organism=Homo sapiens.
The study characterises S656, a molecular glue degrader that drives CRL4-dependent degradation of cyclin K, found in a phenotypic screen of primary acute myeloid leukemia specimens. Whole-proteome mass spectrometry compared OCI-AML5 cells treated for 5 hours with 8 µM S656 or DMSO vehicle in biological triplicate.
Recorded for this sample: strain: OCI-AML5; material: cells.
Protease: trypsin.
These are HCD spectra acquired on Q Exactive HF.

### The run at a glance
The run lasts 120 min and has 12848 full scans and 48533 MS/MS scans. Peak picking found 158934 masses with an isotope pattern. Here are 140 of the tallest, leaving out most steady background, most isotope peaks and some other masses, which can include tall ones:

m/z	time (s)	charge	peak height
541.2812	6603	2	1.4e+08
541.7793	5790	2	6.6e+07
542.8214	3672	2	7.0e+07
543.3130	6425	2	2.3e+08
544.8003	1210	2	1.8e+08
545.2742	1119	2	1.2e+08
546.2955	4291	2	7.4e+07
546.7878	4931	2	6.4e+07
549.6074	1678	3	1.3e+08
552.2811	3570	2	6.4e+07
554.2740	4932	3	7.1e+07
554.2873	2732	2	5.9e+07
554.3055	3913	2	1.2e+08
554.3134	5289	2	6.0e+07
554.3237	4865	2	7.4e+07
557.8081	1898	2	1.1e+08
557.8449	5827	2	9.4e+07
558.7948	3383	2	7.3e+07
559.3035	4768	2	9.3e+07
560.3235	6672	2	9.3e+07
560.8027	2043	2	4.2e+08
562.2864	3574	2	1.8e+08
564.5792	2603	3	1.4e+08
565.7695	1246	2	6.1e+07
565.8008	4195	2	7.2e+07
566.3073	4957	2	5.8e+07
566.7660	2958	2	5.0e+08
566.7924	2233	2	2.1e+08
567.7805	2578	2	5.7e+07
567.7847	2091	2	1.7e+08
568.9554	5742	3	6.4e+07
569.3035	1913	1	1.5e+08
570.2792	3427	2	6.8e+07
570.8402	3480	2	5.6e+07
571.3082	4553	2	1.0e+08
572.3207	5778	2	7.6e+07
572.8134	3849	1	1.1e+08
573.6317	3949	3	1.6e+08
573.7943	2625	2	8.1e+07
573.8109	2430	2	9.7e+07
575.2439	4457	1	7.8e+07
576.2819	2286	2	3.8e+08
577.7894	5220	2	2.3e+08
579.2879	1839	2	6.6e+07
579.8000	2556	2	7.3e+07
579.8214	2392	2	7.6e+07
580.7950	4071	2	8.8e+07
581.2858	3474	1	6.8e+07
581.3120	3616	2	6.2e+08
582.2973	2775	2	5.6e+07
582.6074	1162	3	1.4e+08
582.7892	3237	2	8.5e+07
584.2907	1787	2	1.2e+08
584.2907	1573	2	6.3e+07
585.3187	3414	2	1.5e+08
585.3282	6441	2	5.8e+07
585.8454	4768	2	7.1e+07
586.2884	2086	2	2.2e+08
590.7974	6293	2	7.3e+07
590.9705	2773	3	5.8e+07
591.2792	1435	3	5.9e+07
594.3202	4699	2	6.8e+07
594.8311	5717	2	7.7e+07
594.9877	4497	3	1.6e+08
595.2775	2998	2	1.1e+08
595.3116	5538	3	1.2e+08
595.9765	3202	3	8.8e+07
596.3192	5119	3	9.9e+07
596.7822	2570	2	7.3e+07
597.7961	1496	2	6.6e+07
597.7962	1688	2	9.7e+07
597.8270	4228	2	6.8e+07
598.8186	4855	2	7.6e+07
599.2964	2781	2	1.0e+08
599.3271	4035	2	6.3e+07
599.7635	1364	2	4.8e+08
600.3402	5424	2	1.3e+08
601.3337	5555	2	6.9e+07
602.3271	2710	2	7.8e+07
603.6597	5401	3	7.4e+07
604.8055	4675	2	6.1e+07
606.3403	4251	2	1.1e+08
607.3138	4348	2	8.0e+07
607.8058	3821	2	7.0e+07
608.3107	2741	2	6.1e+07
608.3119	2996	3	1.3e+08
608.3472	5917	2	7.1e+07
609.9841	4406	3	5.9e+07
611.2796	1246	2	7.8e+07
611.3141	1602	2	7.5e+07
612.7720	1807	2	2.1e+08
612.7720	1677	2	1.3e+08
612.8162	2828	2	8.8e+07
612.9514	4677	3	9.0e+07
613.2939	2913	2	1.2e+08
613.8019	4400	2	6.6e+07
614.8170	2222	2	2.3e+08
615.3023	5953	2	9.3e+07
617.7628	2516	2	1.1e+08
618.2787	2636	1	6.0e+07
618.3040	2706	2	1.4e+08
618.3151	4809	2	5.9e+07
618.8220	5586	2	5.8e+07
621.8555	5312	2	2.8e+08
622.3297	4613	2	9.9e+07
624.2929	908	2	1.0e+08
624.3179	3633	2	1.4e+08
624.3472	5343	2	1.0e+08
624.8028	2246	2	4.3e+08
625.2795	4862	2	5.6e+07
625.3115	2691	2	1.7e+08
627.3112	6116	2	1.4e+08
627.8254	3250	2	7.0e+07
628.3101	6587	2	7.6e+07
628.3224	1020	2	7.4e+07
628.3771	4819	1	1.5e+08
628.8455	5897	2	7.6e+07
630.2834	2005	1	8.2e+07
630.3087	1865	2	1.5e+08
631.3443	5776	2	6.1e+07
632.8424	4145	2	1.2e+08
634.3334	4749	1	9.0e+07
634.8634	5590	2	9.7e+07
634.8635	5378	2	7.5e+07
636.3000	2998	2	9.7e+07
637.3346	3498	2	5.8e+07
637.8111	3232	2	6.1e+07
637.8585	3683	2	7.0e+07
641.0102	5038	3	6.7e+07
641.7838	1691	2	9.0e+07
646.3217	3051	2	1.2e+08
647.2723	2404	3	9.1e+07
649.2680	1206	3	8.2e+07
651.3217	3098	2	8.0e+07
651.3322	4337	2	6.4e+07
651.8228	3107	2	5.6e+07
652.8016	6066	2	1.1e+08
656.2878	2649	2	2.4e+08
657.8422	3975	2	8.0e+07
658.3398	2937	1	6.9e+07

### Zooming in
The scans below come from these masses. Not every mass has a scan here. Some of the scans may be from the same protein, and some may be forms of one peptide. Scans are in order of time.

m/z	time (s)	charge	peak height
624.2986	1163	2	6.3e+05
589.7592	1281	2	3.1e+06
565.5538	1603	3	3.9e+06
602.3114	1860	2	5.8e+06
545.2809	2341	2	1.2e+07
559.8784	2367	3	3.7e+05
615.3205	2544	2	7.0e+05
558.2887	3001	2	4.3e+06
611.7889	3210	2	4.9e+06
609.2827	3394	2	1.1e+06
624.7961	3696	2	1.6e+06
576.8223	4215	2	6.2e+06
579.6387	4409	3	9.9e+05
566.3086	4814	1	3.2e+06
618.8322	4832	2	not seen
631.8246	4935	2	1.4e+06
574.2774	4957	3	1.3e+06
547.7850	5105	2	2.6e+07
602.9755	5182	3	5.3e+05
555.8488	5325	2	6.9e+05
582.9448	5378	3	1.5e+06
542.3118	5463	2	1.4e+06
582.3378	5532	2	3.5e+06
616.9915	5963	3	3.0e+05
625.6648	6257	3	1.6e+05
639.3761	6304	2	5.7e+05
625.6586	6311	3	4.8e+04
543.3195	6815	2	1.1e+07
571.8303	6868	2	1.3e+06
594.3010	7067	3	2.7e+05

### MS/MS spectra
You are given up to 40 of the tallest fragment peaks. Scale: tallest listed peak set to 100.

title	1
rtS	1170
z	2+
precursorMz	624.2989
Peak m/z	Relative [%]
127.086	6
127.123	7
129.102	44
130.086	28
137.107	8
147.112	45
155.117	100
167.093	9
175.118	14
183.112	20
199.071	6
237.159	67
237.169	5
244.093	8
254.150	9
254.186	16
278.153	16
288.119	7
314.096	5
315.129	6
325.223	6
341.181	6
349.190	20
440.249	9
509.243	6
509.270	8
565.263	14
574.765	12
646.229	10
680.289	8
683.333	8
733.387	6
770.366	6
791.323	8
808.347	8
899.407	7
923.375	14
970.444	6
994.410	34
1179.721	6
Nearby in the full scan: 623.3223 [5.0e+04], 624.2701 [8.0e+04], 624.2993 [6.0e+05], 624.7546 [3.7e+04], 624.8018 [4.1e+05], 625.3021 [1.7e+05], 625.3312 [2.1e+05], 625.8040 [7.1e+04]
Rank 1: (+26.02)-VKADQDSEAMK
Posterior probability: 90%
Other contenders: none
Protein: Talin-1 (TLN1, Q9Y490)
Ion assignments: y1-H2O (129.102), y1-NH3 (130.086), y1 (147.112), b2-NH3 (237.159), DQ internal (244.093), b2 (254.186), y2 (278.153), SEA internal (288.119), ADQ internal (315.129), b3 (325.223), y3 (349.190), b4 (440.249), y5 (565.263), y6 (680.289), b6 (683.333), b7 (770.366), y7-NH3 (791.323), y7 (808.347), b8 (899.407), y8 (923.375), b9 (970.444), y9 (994.410)

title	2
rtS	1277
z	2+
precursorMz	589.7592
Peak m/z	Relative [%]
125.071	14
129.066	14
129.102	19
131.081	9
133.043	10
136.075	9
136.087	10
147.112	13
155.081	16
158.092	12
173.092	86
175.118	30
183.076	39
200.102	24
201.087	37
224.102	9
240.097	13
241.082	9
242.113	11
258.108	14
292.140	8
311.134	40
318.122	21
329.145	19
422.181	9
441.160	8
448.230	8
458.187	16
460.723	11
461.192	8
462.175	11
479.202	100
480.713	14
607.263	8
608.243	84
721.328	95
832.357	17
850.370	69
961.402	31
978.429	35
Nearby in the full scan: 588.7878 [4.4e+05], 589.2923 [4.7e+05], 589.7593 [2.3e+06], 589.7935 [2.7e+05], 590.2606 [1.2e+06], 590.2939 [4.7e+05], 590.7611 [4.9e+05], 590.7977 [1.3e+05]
Rank 1: (+26.02)-SSQELEGSC(+57.02)R
Posterior probability: 90%
Other contenders: none
Protein: Integrin beta-2 (ITGB2, P05107)
Ion assignments: C(cam) immonium (133.043), y1-NH3 (158.092), a2 (173.092), y1 (175.118), b2-H2O (183.076), b2 (201.087), QE-H2O internal (240.097), QE internal (258.108), b3-H2O (311.134), y2-NH3 (318.122), b3 (329.145), y3 (422.181), b4-NH3 (441.160), b4 (458.187), y4-H2O (461.192), y4-NH3 (462.175), y4 (479.202), y8-H2O^2+ (480.713), y5 (608.243), y6 (721.328), y7-H2O (832.357), y7 (850.370), y8-NH3 (961.402), y8 (978.429)

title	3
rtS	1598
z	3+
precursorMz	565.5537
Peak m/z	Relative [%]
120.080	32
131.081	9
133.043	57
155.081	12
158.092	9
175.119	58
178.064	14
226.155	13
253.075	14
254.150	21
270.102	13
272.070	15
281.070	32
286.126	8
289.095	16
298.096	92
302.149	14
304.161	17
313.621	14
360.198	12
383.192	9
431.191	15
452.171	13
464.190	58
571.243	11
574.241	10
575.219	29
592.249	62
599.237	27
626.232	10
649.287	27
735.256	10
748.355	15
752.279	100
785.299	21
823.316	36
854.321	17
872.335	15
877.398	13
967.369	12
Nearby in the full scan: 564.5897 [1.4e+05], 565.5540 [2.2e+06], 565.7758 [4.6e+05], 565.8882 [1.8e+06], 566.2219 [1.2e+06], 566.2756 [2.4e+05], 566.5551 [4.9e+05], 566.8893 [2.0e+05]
Rank 1: C(+57.02)HPGFEGSAC(+57.02)QC(+57.02)ER
Posterior probability: 99%
Other contenders: none
Protein: Integrin beta-2 (ITGB2, P05107)
Ion assignments: F immonium (120.080), a1 (133.043), PG internal (155.081), y1-NH3 (158.092), y1 (175.119), a2 (270.102), C(+57.02)Q internal (289.095), b2 (298.096), PGF internal (302.149), y2 (304.161), PGFE internal (431.191), b4 (452.171), y3 (464.190), a5 (571.243), y4-H2O (574.241), y4-NH3 (575.219), y4 (592.249), b5 (599.237), y5-NH3 (735.256), y5 (752.279), b7 (785.299), y6 (823.316), b8-H2O (854.321), b8 (872.335), y8 (967.369)

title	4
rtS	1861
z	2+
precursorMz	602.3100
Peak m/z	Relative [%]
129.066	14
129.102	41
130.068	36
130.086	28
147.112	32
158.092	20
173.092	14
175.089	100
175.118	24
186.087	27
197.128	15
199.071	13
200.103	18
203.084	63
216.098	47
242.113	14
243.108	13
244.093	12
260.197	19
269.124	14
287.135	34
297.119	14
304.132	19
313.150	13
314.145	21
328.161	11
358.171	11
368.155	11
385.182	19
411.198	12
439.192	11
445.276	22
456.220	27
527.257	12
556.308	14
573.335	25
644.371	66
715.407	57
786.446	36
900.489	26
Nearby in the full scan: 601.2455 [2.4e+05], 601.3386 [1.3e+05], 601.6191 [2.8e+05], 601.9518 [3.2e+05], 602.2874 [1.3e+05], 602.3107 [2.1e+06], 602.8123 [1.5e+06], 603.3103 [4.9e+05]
Rank 1: MATNAAAQNAIK
Posterior probability: 99%
Other contenders: none
Protein: Talin-1 (TLN1, Q9Y490)
Ion assignments: y1-H2O (129.102), y1-NH3 (130.086), y1 (147.112), NA-CO internal (158.092), AT internal (173.092), a2 (175.089), NA internal (186.087), AQ internal (200.103), b2 (203.084), TN internal (216.098), QN internal (243.108), y2 (260.197), ATN-H2O internal (269.124), ATN internal (287.135), b3 (304.132), AQN internal (314.145), NAAA internal (328.161), ATNA internal (358.171), AAQN internal (385.182), y4 (445.276), y5-NH3 (556.308), y5 (573.335), y6 (644.371), y7 (715.407), y8 (786.446), y9 (900.489)

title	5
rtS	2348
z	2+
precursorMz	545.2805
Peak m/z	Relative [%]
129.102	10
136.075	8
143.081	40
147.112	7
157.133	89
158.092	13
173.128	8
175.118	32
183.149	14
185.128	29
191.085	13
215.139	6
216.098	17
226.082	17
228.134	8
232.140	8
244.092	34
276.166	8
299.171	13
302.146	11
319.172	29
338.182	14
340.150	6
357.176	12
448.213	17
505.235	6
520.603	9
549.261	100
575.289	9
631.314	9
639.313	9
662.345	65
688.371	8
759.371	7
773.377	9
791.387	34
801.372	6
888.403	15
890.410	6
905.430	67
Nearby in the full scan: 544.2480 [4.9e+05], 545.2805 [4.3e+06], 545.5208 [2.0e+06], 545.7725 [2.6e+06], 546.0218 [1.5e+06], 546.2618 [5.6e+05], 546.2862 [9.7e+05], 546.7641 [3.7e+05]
Rank 1: ALNEITESGR
Posterior probability: 99%
Other contenders: none
Protein: Integrin beta-2 (ITGB2, P05107)
Ion assignments: a2 (157.133), y1-NH3 (158.092), y1 (175.118), b2 (185.128), IT internal (215.139), NE-CO internal (216.098), NE-H2O internal (226.082), LN internal (228.134), y2 (232.140), NE internal (244.092), b3 (299.171), y3-NH3 (302.146), y3 (319.172), LNE internal (357.176), y4 (448.213), y5 (549.261), y6 (662.345), y7-H2O (773.377), y7 (791.387), y8-NH3 (888.403), y8 (905.430)

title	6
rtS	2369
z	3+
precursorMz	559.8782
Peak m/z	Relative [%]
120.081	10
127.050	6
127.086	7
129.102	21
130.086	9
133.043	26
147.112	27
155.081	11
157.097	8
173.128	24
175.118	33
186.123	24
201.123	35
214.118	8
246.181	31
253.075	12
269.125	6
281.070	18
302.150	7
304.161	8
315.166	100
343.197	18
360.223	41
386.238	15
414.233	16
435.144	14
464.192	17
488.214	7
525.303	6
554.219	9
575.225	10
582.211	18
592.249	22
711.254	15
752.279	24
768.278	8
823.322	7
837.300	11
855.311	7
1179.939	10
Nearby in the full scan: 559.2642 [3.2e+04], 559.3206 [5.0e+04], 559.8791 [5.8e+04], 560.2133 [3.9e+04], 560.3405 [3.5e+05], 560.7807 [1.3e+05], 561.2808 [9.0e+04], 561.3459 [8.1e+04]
Relative to scan 3, this peptide measures about 17.03 Da lighter. Recurring here: scan 3's y1, y2, y3, y4, y5 and y6. Moved by the same mass: that scan's b2 to 281.070, b4 to 435.144, b5 to 582.211, b7 to 768.278, b8 to 855.311.
Rank 1: C(+39.99)HPGFEGSAC(+57.02)QC(+57.02)ER
Posterior probability: 75%
Other contenders: something unlisted 25%
Protein: Integrin beta-2 (ITGB2, P05107), if the peptide is right
Ion assignments: F immonium (120.081), C(cam) immonium (133.043), y1 (175.118), a2 (253.075), b2 (281.070), PGF internal (302.150), y2 (304.161), b4 (435.144), y3 (464.192), PGFEG internal (488.214), a5 (554.219), y4-NH3 (575.225), b5 (582.211), y4 (592.249), b6 (711.254), y5 (752.279), b7 (768.278), y6 (823.322), b8-H2O (837.300), b8 (855.311)

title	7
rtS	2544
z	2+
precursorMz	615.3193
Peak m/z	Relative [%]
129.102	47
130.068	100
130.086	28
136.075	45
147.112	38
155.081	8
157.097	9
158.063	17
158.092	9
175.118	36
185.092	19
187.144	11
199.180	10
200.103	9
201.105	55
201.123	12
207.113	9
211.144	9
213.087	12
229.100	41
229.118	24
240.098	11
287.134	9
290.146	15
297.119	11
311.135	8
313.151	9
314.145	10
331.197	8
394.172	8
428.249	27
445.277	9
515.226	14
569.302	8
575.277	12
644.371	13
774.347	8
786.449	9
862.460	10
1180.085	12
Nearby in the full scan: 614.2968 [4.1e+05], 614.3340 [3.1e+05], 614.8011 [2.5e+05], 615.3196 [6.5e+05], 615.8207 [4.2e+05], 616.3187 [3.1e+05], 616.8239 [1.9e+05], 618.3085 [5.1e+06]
Relative to scan 4, the neutral mass is about 26.02 Da heavier. The peaks in common include that scan's y1, y4, y6 and y8. Shifted by that mass: scan 4's b2 to 229.100.
Rank 1: (+26.02)-MATNAAAQNAIK
Posterior probability: 90%
Other contenders: none
Protein: Talin-1 (TLN1, Q9Y490)
Ion assignments: y1-H2O (129.102), a1 (130.068), y1-NH3 (130.086), y1 (147.112), b1 (158.063), AQ internal (200.103), a2 (201.105), b2 (229.100), ATN internal (287.134), AQN internal (314.145), y4-NH3 (428.249), y4 (445.277), b5 (515.226), y6 (644.371), y8 (786.449)

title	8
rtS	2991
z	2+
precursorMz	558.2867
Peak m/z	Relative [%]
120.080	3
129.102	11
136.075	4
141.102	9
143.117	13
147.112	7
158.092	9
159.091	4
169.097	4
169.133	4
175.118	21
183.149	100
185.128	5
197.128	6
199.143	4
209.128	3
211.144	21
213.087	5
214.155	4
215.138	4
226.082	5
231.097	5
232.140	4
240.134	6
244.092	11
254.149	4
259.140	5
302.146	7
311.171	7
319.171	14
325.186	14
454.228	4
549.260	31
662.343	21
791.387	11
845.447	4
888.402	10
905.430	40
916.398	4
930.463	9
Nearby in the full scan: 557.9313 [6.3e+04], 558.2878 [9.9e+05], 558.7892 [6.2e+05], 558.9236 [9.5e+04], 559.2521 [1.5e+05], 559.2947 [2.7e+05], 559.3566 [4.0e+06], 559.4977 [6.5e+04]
Against scan 5, the neutral mass is about 26.01 Da heavier. Shared peaks include that scan's y1, y2, y3, y5, y6, y7 and y8. Shifted by that mass: scan 5's b2 to 211.144, b3 to 325.186.
Rank 1: (+26.02)-ALNEITESGR
Posterior probability: 80%
Other contenders: something unlisted 20%
Protein: Integrin beta-2 (ITGB2, P05107), if the peptide is right
Ion assignments: y1-NH3 (158.092), y1 (175.118), a2 (183.149), IT-H2O internal (197.128), b2 (211.144), TE-H2O internal (213.087), IT internal (215.138), NE-H2O internal (226.082), TE internal (231.097), y2 (232.140), NE internal (244.092), y3-NH3 (302.146), y3 (319.171), b3 (325.186), b4 (454.228), y5 (549.260), y6 (662.343), y7 (791.387), y8-NH3 (888.402), y8 (905.430)

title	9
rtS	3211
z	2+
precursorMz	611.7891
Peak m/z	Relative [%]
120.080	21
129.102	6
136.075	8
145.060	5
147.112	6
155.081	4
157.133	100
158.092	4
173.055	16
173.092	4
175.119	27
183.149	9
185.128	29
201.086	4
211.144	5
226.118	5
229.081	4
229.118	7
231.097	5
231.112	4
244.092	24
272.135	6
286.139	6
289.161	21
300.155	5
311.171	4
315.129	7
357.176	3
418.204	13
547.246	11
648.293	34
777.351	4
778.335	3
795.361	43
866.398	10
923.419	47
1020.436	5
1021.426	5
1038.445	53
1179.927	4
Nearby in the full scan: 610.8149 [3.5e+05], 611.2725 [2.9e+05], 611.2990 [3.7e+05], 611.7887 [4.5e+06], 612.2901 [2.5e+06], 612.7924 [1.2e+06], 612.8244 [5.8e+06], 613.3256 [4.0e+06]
Rank 1: ALDGAFTEENR
Posterior probability: 99%
Other contenders: none
Protein: Talin-1 (TLN1, Q9Y490)
Ion assignments: F immonium (120.080), DG-CO internal (145.060), a2 (157.133), y1-NH3 (158.092), DG internal (173.055), y1 (175.119), b2 (185.128), LD internal (229.118), TE internal (231.097), EN internal (244.092), y2-NH3 (272.135), LDG internal (286.139), y2 (289.161), b3 (300.155), b4 (357.176), y3 (418.204), y4 (547.246), y5 (648.293), y6-H2O (777.351), y6-NH3 (778.335), y6 (795.361), y7 (866.398), y8 (923.419), y9-H2O (1020.436), y9-NH3 (1021.426), y9 (1038.445)

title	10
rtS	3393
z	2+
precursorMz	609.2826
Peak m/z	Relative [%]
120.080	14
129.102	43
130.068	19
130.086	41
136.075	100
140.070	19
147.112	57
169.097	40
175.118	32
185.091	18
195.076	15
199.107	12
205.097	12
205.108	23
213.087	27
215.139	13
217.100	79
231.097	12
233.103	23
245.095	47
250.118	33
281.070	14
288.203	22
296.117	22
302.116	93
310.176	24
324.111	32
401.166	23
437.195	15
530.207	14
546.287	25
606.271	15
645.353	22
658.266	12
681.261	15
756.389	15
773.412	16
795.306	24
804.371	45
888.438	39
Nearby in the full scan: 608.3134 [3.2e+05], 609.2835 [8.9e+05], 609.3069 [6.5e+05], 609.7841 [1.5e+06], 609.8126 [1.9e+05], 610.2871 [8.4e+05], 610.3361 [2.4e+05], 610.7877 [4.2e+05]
Rank 1: (+26.02)-C(+57.02)HLEDNLYK
Posterior probability: 85%
Other contenders: something unlisted 15%
Protein: Integrin beta-2 (ITGB2, P05107)
Ion assignments: y1-H2O (129.102), y1-NH3 (130.086), Y immonium (136.075), y1 (147.112), a2 (296.117), y2 (310.176), b2 (324.111), b3 (437.195), b5 (681.261), b6 (795.306)

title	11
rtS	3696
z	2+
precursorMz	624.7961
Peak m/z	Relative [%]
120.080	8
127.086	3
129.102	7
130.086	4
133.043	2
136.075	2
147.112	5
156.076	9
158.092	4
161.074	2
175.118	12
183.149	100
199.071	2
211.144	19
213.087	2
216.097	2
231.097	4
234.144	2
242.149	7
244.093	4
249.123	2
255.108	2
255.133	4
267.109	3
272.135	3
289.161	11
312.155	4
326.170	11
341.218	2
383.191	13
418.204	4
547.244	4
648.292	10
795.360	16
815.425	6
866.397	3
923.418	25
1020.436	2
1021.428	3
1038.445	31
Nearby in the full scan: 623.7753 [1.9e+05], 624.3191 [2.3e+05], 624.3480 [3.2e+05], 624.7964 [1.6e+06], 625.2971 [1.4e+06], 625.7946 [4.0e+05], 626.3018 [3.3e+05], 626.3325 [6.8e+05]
Relative to scan 9, the neutral mass is about 26.01 Da heavier. Recurring here: that scan's y2, y3, y4, y5, y6, y7, y8 and y9. Shifted by that mass: that scan's b2 to 211.144, b3 to 326.170, b4 to 383.191.
Rank 1: (+26.02)-ALDGAFTEENR
Posterior probability: 80%
Other contenders: something unlisted 20%
Protein: Talin-1 (TLN1, Q9Y490), if the peptide is right
Ion assignments: F immonium (120.080), y1-NH3 (158.092), y1 (175.118), a2 (183.149), b2 (211.144), TE-H2O internal (213.087), EN-CO internal (216.097), TE internal (231.097), EN internal (244.093), FT internal (249.123), y2-NH3 (272.135), y2 (289.161), b3 (326.170), b4 (383.191), y3 (418.204), y4 (547.244), y5 (648.292), y6 (795.360), y7 (866.397), y8 (923.418), y9-H2O (1020.436), y9-NH3 (1021.428), y9 (1038.445)

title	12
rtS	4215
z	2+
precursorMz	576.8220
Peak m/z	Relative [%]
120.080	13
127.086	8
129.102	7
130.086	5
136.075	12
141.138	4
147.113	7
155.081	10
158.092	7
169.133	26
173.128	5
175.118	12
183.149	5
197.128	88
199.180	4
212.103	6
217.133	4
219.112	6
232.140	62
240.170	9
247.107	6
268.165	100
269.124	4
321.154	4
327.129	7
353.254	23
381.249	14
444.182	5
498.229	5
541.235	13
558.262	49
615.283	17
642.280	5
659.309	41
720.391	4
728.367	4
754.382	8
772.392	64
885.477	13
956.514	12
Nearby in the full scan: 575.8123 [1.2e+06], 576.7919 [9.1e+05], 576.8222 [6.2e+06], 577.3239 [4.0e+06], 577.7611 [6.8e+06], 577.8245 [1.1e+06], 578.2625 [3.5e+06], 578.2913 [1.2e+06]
Rank 1: (+26.02)-LGAILTPNDGR
Posterior probability: 90%
Other contenders: none
Protein: Integrin beta-2 (ITGB2, P05107)
Ion assignments: y1-NH3 (158.092), a2 (169.133), y1 (175.118), b2 (197.128), PN internal (212.103), y2 (232.140), a3 (240.170), b3 (268.165), y6-H2O^2+ (321.154), PND internal (327.129), a4 (353.254), b4 (381.249), y4-NH3 (444.182), y5-NH3 (541.235), y5 (558.262), y6-NH3 (642.280), y6 (659.309), y7-H2O (754.382), y7 (772.392), y8 (885.477), y9 (956.514)

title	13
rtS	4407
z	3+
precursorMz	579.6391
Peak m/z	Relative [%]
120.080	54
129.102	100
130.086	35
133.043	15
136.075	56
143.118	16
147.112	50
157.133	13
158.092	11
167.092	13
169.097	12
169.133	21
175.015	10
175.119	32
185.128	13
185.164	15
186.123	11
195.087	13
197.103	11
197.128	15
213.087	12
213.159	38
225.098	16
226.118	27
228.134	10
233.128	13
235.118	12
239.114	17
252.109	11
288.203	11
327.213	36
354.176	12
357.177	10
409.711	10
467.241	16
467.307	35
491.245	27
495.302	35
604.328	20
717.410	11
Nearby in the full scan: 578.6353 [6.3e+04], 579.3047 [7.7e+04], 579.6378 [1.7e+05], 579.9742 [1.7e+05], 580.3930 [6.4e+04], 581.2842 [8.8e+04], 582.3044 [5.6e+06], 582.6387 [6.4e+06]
Rank 1: (+26.02)-TLSHPQQMALLDQTK
Posterior probability: 35%
Other contenders: something unlisted 65%
Protein: Talin-1 (TLN1, Q9Y490), if the peptide is right
Ion assignments: y1-H2O (129.102), y1-NH3 (130.086), y1 (147.112), a2 (213.159), b4^2+ (233.128), PQQ internal (354.176), LDQ internal (357.177), b7^2+ (409.711), y4 (491.245), y5 (604.328), y6 (717.410)

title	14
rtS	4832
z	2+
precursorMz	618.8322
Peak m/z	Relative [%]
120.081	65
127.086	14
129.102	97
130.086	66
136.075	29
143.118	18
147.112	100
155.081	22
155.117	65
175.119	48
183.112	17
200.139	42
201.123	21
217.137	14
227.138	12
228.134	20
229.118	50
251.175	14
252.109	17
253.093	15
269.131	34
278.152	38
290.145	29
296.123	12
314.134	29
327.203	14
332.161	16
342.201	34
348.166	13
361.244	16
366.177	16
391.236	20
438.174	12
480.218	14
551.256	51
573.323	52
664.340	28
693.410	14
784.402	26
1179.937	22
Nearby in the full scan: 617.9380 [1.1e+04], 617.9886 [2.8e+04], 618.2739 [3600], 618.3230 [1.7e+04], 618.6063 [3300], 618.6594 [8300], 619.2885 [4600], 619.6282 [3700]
Rank 1: LDHNALPDTLK
Posterior probability: 99%
Other contenders: none
Protein: Integrin beta-2 (ITGB2, P05107)
Ion assignments: y1-H2O (129.102), y1-NH3 (130.086), y1 (147.112), a2 (201.123), b2 (229.118), PDT-H2O internal (296.123), PDT internal (314.134), b3-H2O (348.166), y3 (361.244), b3 (366.177), DHNA internal (438.174), b4 (480.218), b5 (551.256), y5 (573.323), b6 (664.340)

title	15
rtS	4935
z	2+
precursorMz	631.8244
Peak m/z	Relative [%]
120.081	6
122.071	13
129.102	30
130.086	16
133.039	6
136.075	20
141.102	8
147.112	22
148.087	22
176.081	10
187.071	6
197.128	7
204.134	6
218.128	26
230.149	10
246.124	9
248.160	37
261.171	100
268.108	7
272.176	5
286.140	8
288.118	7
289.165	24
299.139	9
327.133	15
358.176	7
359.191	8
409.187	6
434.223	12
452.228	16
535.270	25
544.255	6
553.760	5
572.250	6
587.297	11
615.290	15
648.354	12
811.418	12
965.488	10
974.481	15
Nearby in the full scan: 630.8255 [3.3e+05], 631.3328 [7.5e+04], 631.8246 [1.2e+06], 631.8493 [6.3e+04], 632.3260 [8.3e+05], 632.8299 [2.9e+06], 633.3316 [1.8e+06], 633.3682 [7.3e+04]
Rank 1: none found

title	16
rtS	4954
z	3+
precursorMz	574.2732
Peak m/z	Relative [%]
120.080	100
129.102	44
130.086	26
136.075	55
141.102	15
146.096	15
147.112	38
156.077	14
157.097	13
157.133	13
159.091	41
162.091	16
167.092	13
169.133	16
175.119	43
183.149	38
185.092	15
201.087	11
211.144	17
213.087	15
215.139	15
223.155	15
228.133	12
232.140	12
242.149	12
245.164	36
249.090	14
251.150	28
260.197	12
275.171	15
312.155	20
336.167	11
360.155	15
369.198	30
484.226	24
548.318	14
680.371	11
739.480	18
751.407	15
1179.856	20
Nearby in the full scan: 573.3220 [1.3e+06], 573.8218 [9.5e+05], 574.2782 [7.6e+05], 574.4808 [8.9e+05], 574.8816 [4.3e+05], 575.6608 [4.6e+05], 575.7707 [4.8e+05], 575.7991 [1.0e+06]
Rank 1: LHTDDELNWLDHGR
Posterior probability: 90%
Other contenders: none
Protein: Talin-1 (TLN1, Q9Y490)
Ion assignments: W immonium (159.091), y1 (175.119), a2 (223.155), y2 (232.140), b2 (251.150), y3 (369.198), y4 (484.226)

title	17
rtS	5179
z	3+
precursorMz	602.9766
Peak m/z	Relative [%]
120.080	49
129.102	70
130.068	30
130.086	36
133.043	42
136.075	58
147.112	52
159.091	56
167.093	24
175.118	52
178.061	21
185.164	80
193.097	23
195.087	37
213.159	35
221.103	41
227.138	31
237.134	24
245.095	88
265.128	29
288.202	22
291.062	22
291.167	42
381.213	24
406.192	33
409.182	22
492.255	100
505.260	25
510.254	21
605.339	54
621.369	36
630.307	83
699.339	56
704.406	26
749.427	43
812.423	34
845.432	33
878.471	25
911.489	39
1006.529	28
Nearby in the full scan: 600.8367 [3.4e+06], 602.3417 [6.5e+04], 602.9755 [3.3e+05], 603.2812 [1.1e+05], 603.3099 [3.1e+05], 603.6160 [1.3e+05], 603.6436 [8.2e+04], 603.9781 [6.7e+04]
Rank 1: (+26.02)-VTATEC(+57.02)IQEQSFVIR
Posterior probability: 85%
Other contenders: something unlisted 15%
Protein: Integrin beta-2 (ITGB2, P05107)
Ion assignments: F immonium (120.080), C(cam) immonium (133.043), y1 (175.118), b2 (227.138), y2 (288.202), b4-H2O (381.213), b5-H2O (510.254), y5 (621.369), y6 (749.427), y7 (878.471), y8 (1006.529)

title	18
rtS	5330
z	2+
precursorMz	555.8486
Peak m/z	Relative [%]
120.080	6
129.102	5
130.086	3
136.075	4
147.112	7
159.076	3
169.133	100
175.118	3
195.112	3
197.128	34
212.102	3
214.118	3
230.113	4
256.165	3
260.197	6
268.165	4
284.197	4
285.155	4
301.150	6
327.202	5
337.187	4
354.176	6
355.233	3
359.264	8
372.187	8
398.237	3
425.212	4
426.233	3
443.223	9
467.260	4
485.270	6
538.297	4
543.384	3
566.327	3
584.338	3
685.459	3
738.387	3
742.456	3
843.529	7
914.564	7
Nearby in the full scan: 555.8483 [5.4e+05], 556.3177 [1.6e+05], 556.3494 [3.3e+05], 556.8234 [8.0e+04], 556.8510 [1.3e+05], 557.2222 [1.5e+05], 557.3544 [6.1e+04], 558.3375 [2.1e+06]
Rank 1: (+26.02)-AVASAAAALVLK
Posterior probability: 85%
Other contenders: something unlisted 15%
Protein: Talin-1 (TLN1, Q9Y490)
Ion assignments: y1-H2O (129.102), y1-NH3 (130.086), y1 (147.112), AS internal (159.076), a2 (169.133), b2 (197.128), ASA-H2O internal (212.102), AAA internal (214.118), ASA internal (230.113), AAL internal (256.165), y2 (260.197), b3 (268.165), ALV internal (284.197), AAAA internal (285.155), ASAA internal (301.150), AAAL internal (327.202), b4-H2O (337.187), AALV internal (355.233), y3 (359.264), a5 (398.237), b5 (426.233), y5 (543.384), y7 (685.459), y9 (843.529), y10 (914.564)

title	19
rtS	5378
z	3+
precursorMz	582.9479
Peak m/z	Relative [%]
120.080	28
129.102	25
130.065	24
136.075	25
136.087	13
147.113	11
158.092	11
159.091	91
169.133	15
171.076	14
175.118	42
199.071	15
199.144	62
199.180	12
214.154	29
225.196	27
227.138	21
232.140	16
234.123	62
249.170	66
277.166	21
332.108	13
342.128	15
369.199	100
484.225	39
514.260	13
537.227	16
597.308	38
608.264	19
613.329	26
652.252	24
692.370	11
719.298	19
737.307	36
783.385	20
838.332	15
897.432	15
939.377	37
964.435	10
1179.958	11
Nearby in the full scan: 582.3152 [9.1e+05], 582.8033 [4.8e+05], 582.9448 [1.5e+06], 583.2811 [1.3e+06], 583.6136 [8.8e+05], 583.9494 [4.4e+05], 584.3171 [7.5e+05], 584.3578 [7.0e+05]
Against scan 16, the neutral mass is about 26.02 Da heavier. Recurring here: that scan's y1, y2, y3 and y4.
Rank 1: (+26.02)-LHTDDELNWLDHGR
Posterior probability: 90%
Other contenders: none
Protein: Talin-1 (TLN1, Q9Y490)
Ion assignments: y1-NH3 (158.092), W immonium (159.091), y1 (175.118), y2 (232.140), a2 (249.170), b2 (277.166), TDD internal (332.108), y3 (369.199), y4 (484.225), y5 (597.308), b5 (608.264), b6-H2O (719.298), b6 (737.307), y6 (783.385), y7 (897.432), b8 (964.435)

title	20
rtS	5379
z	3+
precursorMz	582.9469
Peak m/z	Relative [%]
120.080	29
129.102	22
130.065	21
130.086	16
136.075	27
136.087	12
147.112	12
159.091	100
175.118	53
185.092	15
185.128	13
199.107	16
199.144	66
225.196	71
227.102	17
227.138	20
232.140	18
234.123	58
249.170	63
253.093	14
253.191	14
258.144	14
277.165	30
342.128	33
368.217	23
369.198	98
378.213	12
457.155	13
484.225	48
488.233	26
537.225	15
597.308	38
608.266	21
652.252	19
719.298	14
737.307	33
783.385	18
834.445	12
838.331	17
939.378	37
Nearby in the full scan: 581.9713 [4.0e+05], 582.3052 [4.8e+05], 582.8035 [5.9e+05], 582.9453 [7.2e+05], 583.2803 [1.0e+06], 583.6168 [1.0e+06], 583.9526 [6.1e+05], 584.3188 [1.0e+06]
Same precursor as scan 19 and at about the same time. The peaks in common include scan 19's b5, b6, y1, y2, y3, y4, y5 and y6.
Rank 1: (+26.02)-LHTDDELNWLDHGR
Posterior probability: 90%
Other contenders: none
Protein: Talin-1 (TLN1, Q9Y490)
Ion assignments: W immonium (159.091), y1 (175.118), y2 (232.140), a2 (249.170), DH internal (253.093), b2 (277.165), y3 (369.198), b3 (378.213), y4 (484.225), y5 (597.308), b5 (608.266), b6-H2O (719.298), b6 (737.307), y6 (783.385)

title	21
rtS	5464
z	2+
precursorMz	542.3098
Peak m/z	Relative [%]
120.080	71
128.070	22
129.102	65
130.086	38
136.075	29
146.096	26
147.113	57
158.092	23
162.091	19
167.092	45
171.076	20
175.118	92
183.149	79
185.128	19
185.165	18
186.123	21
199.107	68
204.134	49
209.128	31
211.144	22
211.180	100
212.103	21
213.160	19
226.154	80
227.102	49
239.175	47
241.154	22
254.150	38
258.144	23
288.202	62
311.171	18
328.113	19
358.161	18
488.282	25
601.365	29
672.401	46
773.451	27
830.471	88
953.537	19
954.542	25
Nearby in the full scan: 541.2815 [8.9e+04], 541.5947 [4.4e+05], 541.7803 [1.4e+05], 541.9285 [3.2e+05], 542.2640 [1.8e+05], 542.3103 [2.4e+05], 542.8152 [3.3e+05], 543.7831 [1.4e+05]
Rank 1: (+26.02)-NLGTALAELR
Posterior probability: 85%
Other contenders: something unlisted 15%
Protein: Talin-1 (TLN1, Q9Y490)
Ion assignments: y1-NH3 (158.092), y1 (175.118), a2 (226.154), b2 (254.150), y2 (288.202), b3 (311.171), y4 (488.282), y5 (601.365), y6 (672.401), y7 (773.451), y8 (830.471)

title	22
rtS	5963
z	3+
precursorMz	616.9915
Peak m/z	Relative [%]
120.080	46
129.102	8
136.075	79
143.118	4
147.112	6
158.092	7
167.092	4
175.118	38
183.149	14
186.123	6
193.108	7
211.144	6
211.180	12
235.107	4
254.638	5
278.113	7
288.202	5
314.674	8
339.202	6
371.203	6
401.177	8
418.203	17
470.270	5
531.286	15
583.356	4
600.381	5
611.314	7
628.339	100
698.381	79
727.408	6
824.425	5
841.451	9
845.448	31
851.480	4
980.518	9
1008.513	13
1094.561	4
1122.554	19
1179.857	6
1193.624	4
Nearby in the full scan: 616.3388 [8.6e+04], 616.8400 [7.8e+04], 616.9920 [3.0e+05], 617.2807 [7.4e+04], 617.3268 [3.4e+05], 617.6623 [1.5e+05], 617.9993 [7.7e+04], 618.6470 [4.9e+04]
Rank 1: VRDVLDFYNVPIQDR
Posterior probability: 99%
Other contenders: none
Protein: Large ribosomal subunit protein mL50 (MRPL50, Q8N5N7)
Ion assignments: b2-NH3^2+ (120.080), Y immonium (136.075), y1-NH3 (158.092), y1 (175.118), PI-CO internal (183.149), PI internal (211.144), YN internal (278.113), y5^2+ (314.674), PIQ internal (339.202), b3 (371.203), y3-NH3 (401.177), y3 (418.203), b4 (470.270), y4 (531.286), b5 (583.356), b10^2+ (611.314), y5 (628.339), b6 (698.381), y6 (727.408), y7-NH3 (824.425), y7 (841.451), b7 (845.448), a8 (980.518), b8 (1008.513), a9 (1094.561), b9 (1122.554)

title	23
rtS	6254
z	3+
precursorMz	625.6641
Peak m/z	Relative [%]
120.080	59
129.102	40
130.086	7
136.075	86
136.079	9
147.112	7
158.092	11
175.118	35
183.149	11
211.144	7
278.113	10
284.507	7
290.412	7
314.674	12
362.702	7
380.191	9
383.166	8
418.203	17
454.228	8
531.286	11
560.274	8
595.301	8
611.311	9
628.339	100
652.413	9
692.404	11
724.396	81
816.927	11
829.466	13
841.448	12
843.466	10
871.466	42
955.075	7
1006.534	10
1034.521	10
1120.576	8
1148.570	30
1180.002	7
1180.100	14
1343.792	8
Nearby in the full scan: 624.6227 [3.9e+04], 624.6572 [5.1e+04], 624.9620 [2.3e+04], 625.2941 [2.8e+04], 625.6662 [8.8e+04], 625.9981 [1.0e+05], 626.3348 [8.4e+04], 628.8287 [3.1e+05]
Against scan 22, this peptide measures about 26.02 Da heavier. The peaks in common include that scan's y1, y3, y4, y5, y5^2+ and y7. Moved by the same mass: that scan's b6 to 724.396, b7 to 871.466, b8 to 1034.521, b9 to 1148.570.
Rank 1: (+26.02)-VRDVLDFYNVPIQDR
Posterior probability: 70%
Other contenders: something unlisted 30%
Protein: Large ribosomal subunit protein mL50 (MRPL50, Q8N5N7), if the peptide is right
Ion assignments: F immonium (120.080), Y immonium (136.075), y1-NH3 (158.092), y1 (175.118), PI-CO internal (183.149), PI internal (211.144), YN internal (278.113), y5^2+ (314.674), b6^2+ (362.702), b3-NH3 (380.191), y3 (418.203), PIQD internal (454.228), y4 (531.286), y5-NH3 (611.311), y5 (628.339), b6 (724.396), y7 (841.448), a7 (843.466), b7 (871.466), a8 (1006.534), b8 (1034.521), a9 (1120.576), b9 (1148.570)

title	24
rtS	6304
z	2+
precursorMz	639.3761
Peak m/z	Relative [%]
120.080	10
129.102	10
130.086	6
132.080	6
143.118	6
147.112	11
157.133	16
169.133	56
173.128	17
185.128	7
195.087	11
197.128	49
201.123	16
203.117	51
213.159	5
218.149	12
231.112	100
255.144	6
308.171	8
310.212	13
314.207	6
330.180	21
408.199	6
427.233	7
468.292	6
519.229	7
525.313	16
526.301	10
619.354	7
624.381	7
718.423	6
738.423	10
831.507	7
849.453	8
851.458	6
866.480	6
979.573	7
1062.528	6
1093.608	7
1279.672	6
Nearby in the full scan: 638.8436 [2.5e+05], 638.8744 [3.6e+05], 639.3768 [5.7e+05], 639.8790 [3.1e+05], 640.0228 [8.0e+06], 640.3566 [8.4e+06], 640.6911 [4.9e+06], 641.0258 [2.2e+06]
Rank 1: SILITGATGFLGK
Posterior probability: 90%
Other contenders: none
Protein: Fatty acyl-CoA reductase 2 (FAR2, Q96K12)
Ion assignments: F immonium (120.080), y1-H2O (129.102), y1-NH3 (130.086), y1 (147.112), a2 (173.128), b2 (201.123), b3 (314.207), y9 (851.458)

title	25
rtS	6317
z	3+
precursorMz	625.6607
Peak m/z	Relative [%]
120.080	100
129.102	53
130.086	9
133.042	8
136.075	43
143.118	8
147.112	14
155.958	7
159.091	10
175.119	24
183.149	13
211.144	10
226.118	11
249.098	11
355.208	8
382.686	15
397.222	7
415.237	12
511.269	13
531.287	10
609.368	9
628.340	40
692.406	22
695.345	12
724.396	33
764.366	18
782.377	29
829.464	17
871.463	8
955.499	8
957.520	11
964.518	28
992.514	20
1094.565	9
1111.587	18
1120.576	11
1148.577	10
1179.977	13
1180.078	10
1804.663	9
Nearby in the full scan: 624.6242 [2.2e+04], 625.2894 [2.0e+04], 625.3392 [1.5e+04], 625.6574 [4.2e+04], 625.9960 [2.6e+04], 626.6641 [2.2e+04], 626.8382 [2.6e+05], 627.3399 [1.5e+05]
Relative to scan 22, this peptide measures about 26.01 Da heavier. The peaks in common include that scan's y1, y4 and y5. Moved by the same mass: that scan's b5 to 609.368, b6 to 724.396, b7 to 871.463, b9 to 1148.577.
Rank 1: (+26.02)-VRDVLDFYNVPIQDR
Posterior probability: 65%
Other contenders: something unlisted 35%
Protein: Large ribosomal subunit protein mL50 (MRPL50, Q8N5N7), if the peptide is right
Ion assignments: F immonium (120.080), Y immonium (136.075), y1 (175.119), PI-CO internal (183.149), PI internal (211.144), b3 (397.222), y4 (531.287), b5 (609.368), y5 (628.340), b6 (724.396), b7 (871.463), a9 (1120.576), b9 (1148.577)

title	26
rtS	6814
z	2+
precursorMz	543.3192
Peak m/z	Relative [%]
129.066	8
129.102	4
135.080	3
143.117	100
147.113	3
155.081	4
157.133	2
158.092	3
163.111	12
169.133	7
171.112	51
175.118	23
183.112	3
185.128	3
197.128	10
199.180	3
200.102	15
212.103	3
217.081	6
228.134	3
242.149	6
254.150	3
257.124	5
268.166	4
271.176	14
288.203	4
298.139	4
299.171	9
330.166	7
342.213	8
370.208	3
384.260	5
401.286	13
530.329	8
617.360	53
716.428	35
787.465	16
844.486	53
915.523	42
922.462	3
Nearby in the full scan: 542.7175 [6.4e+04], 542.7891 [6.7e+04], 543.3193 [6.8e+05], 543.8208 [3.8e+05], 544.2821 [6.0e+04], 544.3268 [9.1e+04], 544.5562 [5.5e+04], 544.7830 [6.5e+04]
Rank 1: GLAGAVSELLR
Posterior probability: 99%
Other contenders: none
Protein: Talin-1 (TLN1, Q9Y490)
Ion assignments: AG internal (129.066), a2 (143.117), LA-CO internal (157.133), y1-NH3 (158.092), b2 (171.112), y1 (175.118), LA internal (185.128), AGA internal (200.102), SE internal (217.081), GAV internal (228.134), b3 (242.149), y2-NH3 (271.176), y2 (288.203), b4 (299.171), SEL internal (330.166), a5 (342.213), b5 (370.208), y3-NH3 (384.260), y3 (401.286), y4 (530.329), y5 (617.360), y6 (716.428), y7 (787.465), y8 (844.486), y9 (915.523)

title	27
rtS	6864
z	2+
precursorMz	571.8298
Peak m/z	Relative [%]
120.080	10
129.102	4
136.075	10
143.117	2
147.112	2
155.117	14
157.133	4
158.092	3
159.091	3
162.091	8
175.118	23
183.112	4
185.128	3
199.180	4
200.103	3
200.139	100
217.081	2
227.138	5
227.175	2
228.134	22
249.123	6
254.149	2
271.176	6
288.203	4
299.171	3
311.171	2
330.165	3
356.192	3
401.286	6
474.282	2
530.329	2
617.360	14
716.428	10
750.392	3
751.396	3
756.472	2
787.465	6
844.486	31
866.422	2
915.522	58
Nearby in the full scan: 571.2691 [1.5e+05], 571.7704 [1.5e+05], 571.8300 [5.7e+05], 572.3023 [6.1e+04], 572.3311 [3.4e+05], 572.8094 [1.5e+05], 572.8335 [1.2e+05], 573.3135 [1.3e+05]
Against scan 26, this peptide measures about 57.02 Da heavier. Recurring here: that scan's y2, y3, y4, y5, y6, y7, y8 and y9. Shifted by that mass: that scan's b2 to 228.134, b3 to 299.171, b4 to 356.192.
Rank 1: (+57.02)-GLAGAVSELLR
Posterior probability: 65%
Other contenders: something unlisted 35%
Protein: Talin-1 (TLN1, Q9Y490), if the peptide is right
Ion assignments: LA-CO internal (157.133), y1-NH3 (158.092), y1 (175.118), LA internal (185.128), LL-CO internal (199.180), AGA internal (200.103), a2 (200.139), SE internal (217.081), LL internal (227.175), b2 (228.134), a3 (271.176), y2 (288.203), b3 (299.171), SEL internal (330.165), b4 (356.192), y3 (401.286), y4 (530.329), y5 (617.360), y6 (716.428), y7 (787.465), y8 (844.486), y9 (915.522)

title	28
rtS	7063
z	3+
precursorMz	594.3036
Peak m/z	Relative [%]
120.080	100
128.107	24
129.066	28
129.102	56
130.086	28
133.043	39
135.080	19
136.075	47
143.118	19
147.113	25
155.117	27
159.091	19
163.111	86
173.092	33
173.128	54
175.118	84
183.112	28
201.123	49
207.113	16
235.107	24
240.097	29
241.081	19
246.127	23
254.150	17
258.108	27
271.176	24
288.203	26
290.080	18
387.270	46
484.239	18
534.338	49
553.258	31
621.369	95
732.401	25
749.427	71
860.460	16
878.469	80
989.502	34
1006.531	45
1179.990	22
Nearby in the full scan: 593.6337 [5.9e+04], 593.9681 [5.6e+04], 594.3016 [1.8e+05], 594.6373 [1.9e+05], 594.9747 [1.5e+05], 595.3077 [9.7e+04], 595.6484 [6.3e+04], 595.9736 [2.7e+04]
Relative to scan 17, the neutral mass is about 26.02 Da lighter. Shared peaks include scan 17's y1, y2, y5, y6, y7 and y8. Shifted by that mass: scan 17's b2 to 201.123.
Rank 1: VTATEC(+57.02)IQEQSFVIR
Posterior probability: 99%
Other contenders: none
Protein: Integrin beta-2 (ITGB2, P05107)
Ion assignments: F immonium (120.080), C(cam) immonium (133.043), TA internal (173.092), a2 (173.128), y1 (175.118), b2-H2O (183.112), b2 (201.123), SF-CO internal (207.113), SF internal (235.107), QE-H2O internal (240.097), b3-H2O (254.150), QE internal (258.108), y2-NH3 (271.176), y2 (288.203), EC(+57.02) internal (290.080), y3 (387.270), b5-H2O (484.239), y4 (534.338), y5 (621.369), y6-NH3 (732.401), y6 (749.427), y7-H2O (860.460), y7 (878.469), y8-NH3 (989.502), y8 (1006.531)

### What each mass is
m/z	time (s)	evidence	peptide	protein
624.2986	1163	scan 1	(+26.02)-VKADQDSEAMK	TLN1
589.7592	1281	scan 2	(+26.02)-SSQELEGSC(+57.02)R	ITGB2
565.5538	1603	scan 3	C(+57.02)HPGFEGSAC(+57.02)QC(+57.02)ER	ITGB2
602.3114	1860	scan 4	MATNAAAQNAIK	TLN1
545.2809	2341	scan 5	ALNEITESGR	ITGB2
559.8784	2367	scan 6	C(+39.99)HPGFEGSAC(+57.02)QC(+57.02)ER (uncertain)	ITGB2, if the peptide is right
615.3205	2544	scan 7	(+26.02)-MATNAAAQNAIK	TLN1
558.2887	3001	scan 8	(+26.02)-ALNEITESGR (uncertain)	ITGB2, if the peptide is right
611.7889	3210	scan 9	ALDGAFTEENR	TLN1
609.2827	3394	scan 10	(+26.02)-C(+57.02)HLEDNLYK	ITGB2
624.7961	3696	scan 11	(+26.02)-ALDGAFTEENR (uncertain)	TLN1, if the peptide is right
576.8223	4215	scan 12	(+26.02)-LGAILTPNDGR	ITGB2
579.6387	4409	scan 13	(+26.02)-TLSHPQQMALLDQTK (only a guess)	TLN1, if the peptide is right
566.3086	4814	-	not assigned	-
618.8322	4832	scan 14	LDHNALPDTLK	ITGB2
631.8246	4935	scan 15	not assigned	-
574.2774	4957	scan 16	LHTDDELNWLDHGR	TLN1
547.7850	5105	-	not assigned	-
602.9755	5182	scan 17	(+26.02)-VTATEC(+57.02)IQEQSFVIR	ITGB2
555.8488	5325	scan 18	(+26.02)-AVASAAAALVLK	TLN1
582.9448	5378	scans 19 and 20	(+26.02)-LHTDDELNWLDHGR	TLN1
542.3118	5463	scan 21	(+26.02)-NLGTALAELR	TLN1
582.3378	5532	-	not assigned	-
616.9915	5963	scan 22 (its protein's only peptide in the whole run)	VRDVLDFYNVPIQDR	MRPL50 (rests on one peptide)
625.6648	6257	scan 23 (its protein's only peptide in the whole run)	(+26.02)-VRDVLDFYNVPIQDR (uncertain)	MRPL50, if the peptide is right (rests on one peptide)
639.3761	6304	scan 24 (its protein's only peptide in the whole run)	SILITGATGFLGK	FAR2 (rests on one peptide)
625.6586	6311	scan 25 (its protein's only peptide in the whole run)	(+26.02)-VRDVLDFYNVPIQDR (uncertain)	MRPL50, if the peptide is right (rests on one peptide)
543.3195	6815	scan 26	GLAGAVSELLR	TLN1
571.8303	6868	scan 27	(+57.02)-GLAGAVSELLR (uncertain)	TLN1, if the peptide is right
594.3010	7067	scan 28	VTATEC(+57.02)IQEQSFVIR	ITGB2

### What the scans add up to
- Scans 1, 4, 7, 9, 16, 18, 19, 20, 21 and 26: 7 peptides of Talin-1 (TLN1, Q9Y490). These scans cover residues 165-178, 614-624, 674-685, 899-910, 1026-1035, 1545-1555 and 2444-2454 of its 2541 residues. Scans 11, 13 and 27 may belong here too.
- Scans 2, 3, 5, 10, 12, 14, 17 and 28: 7 peptides of Integrin beta-2 (ITGB2, P05107). These scans cover residues 156-165, 275-294, 369-379, 415-429, 489-498 and 564-577 of its 769 residues. Scans 6 and 8 may belong here too.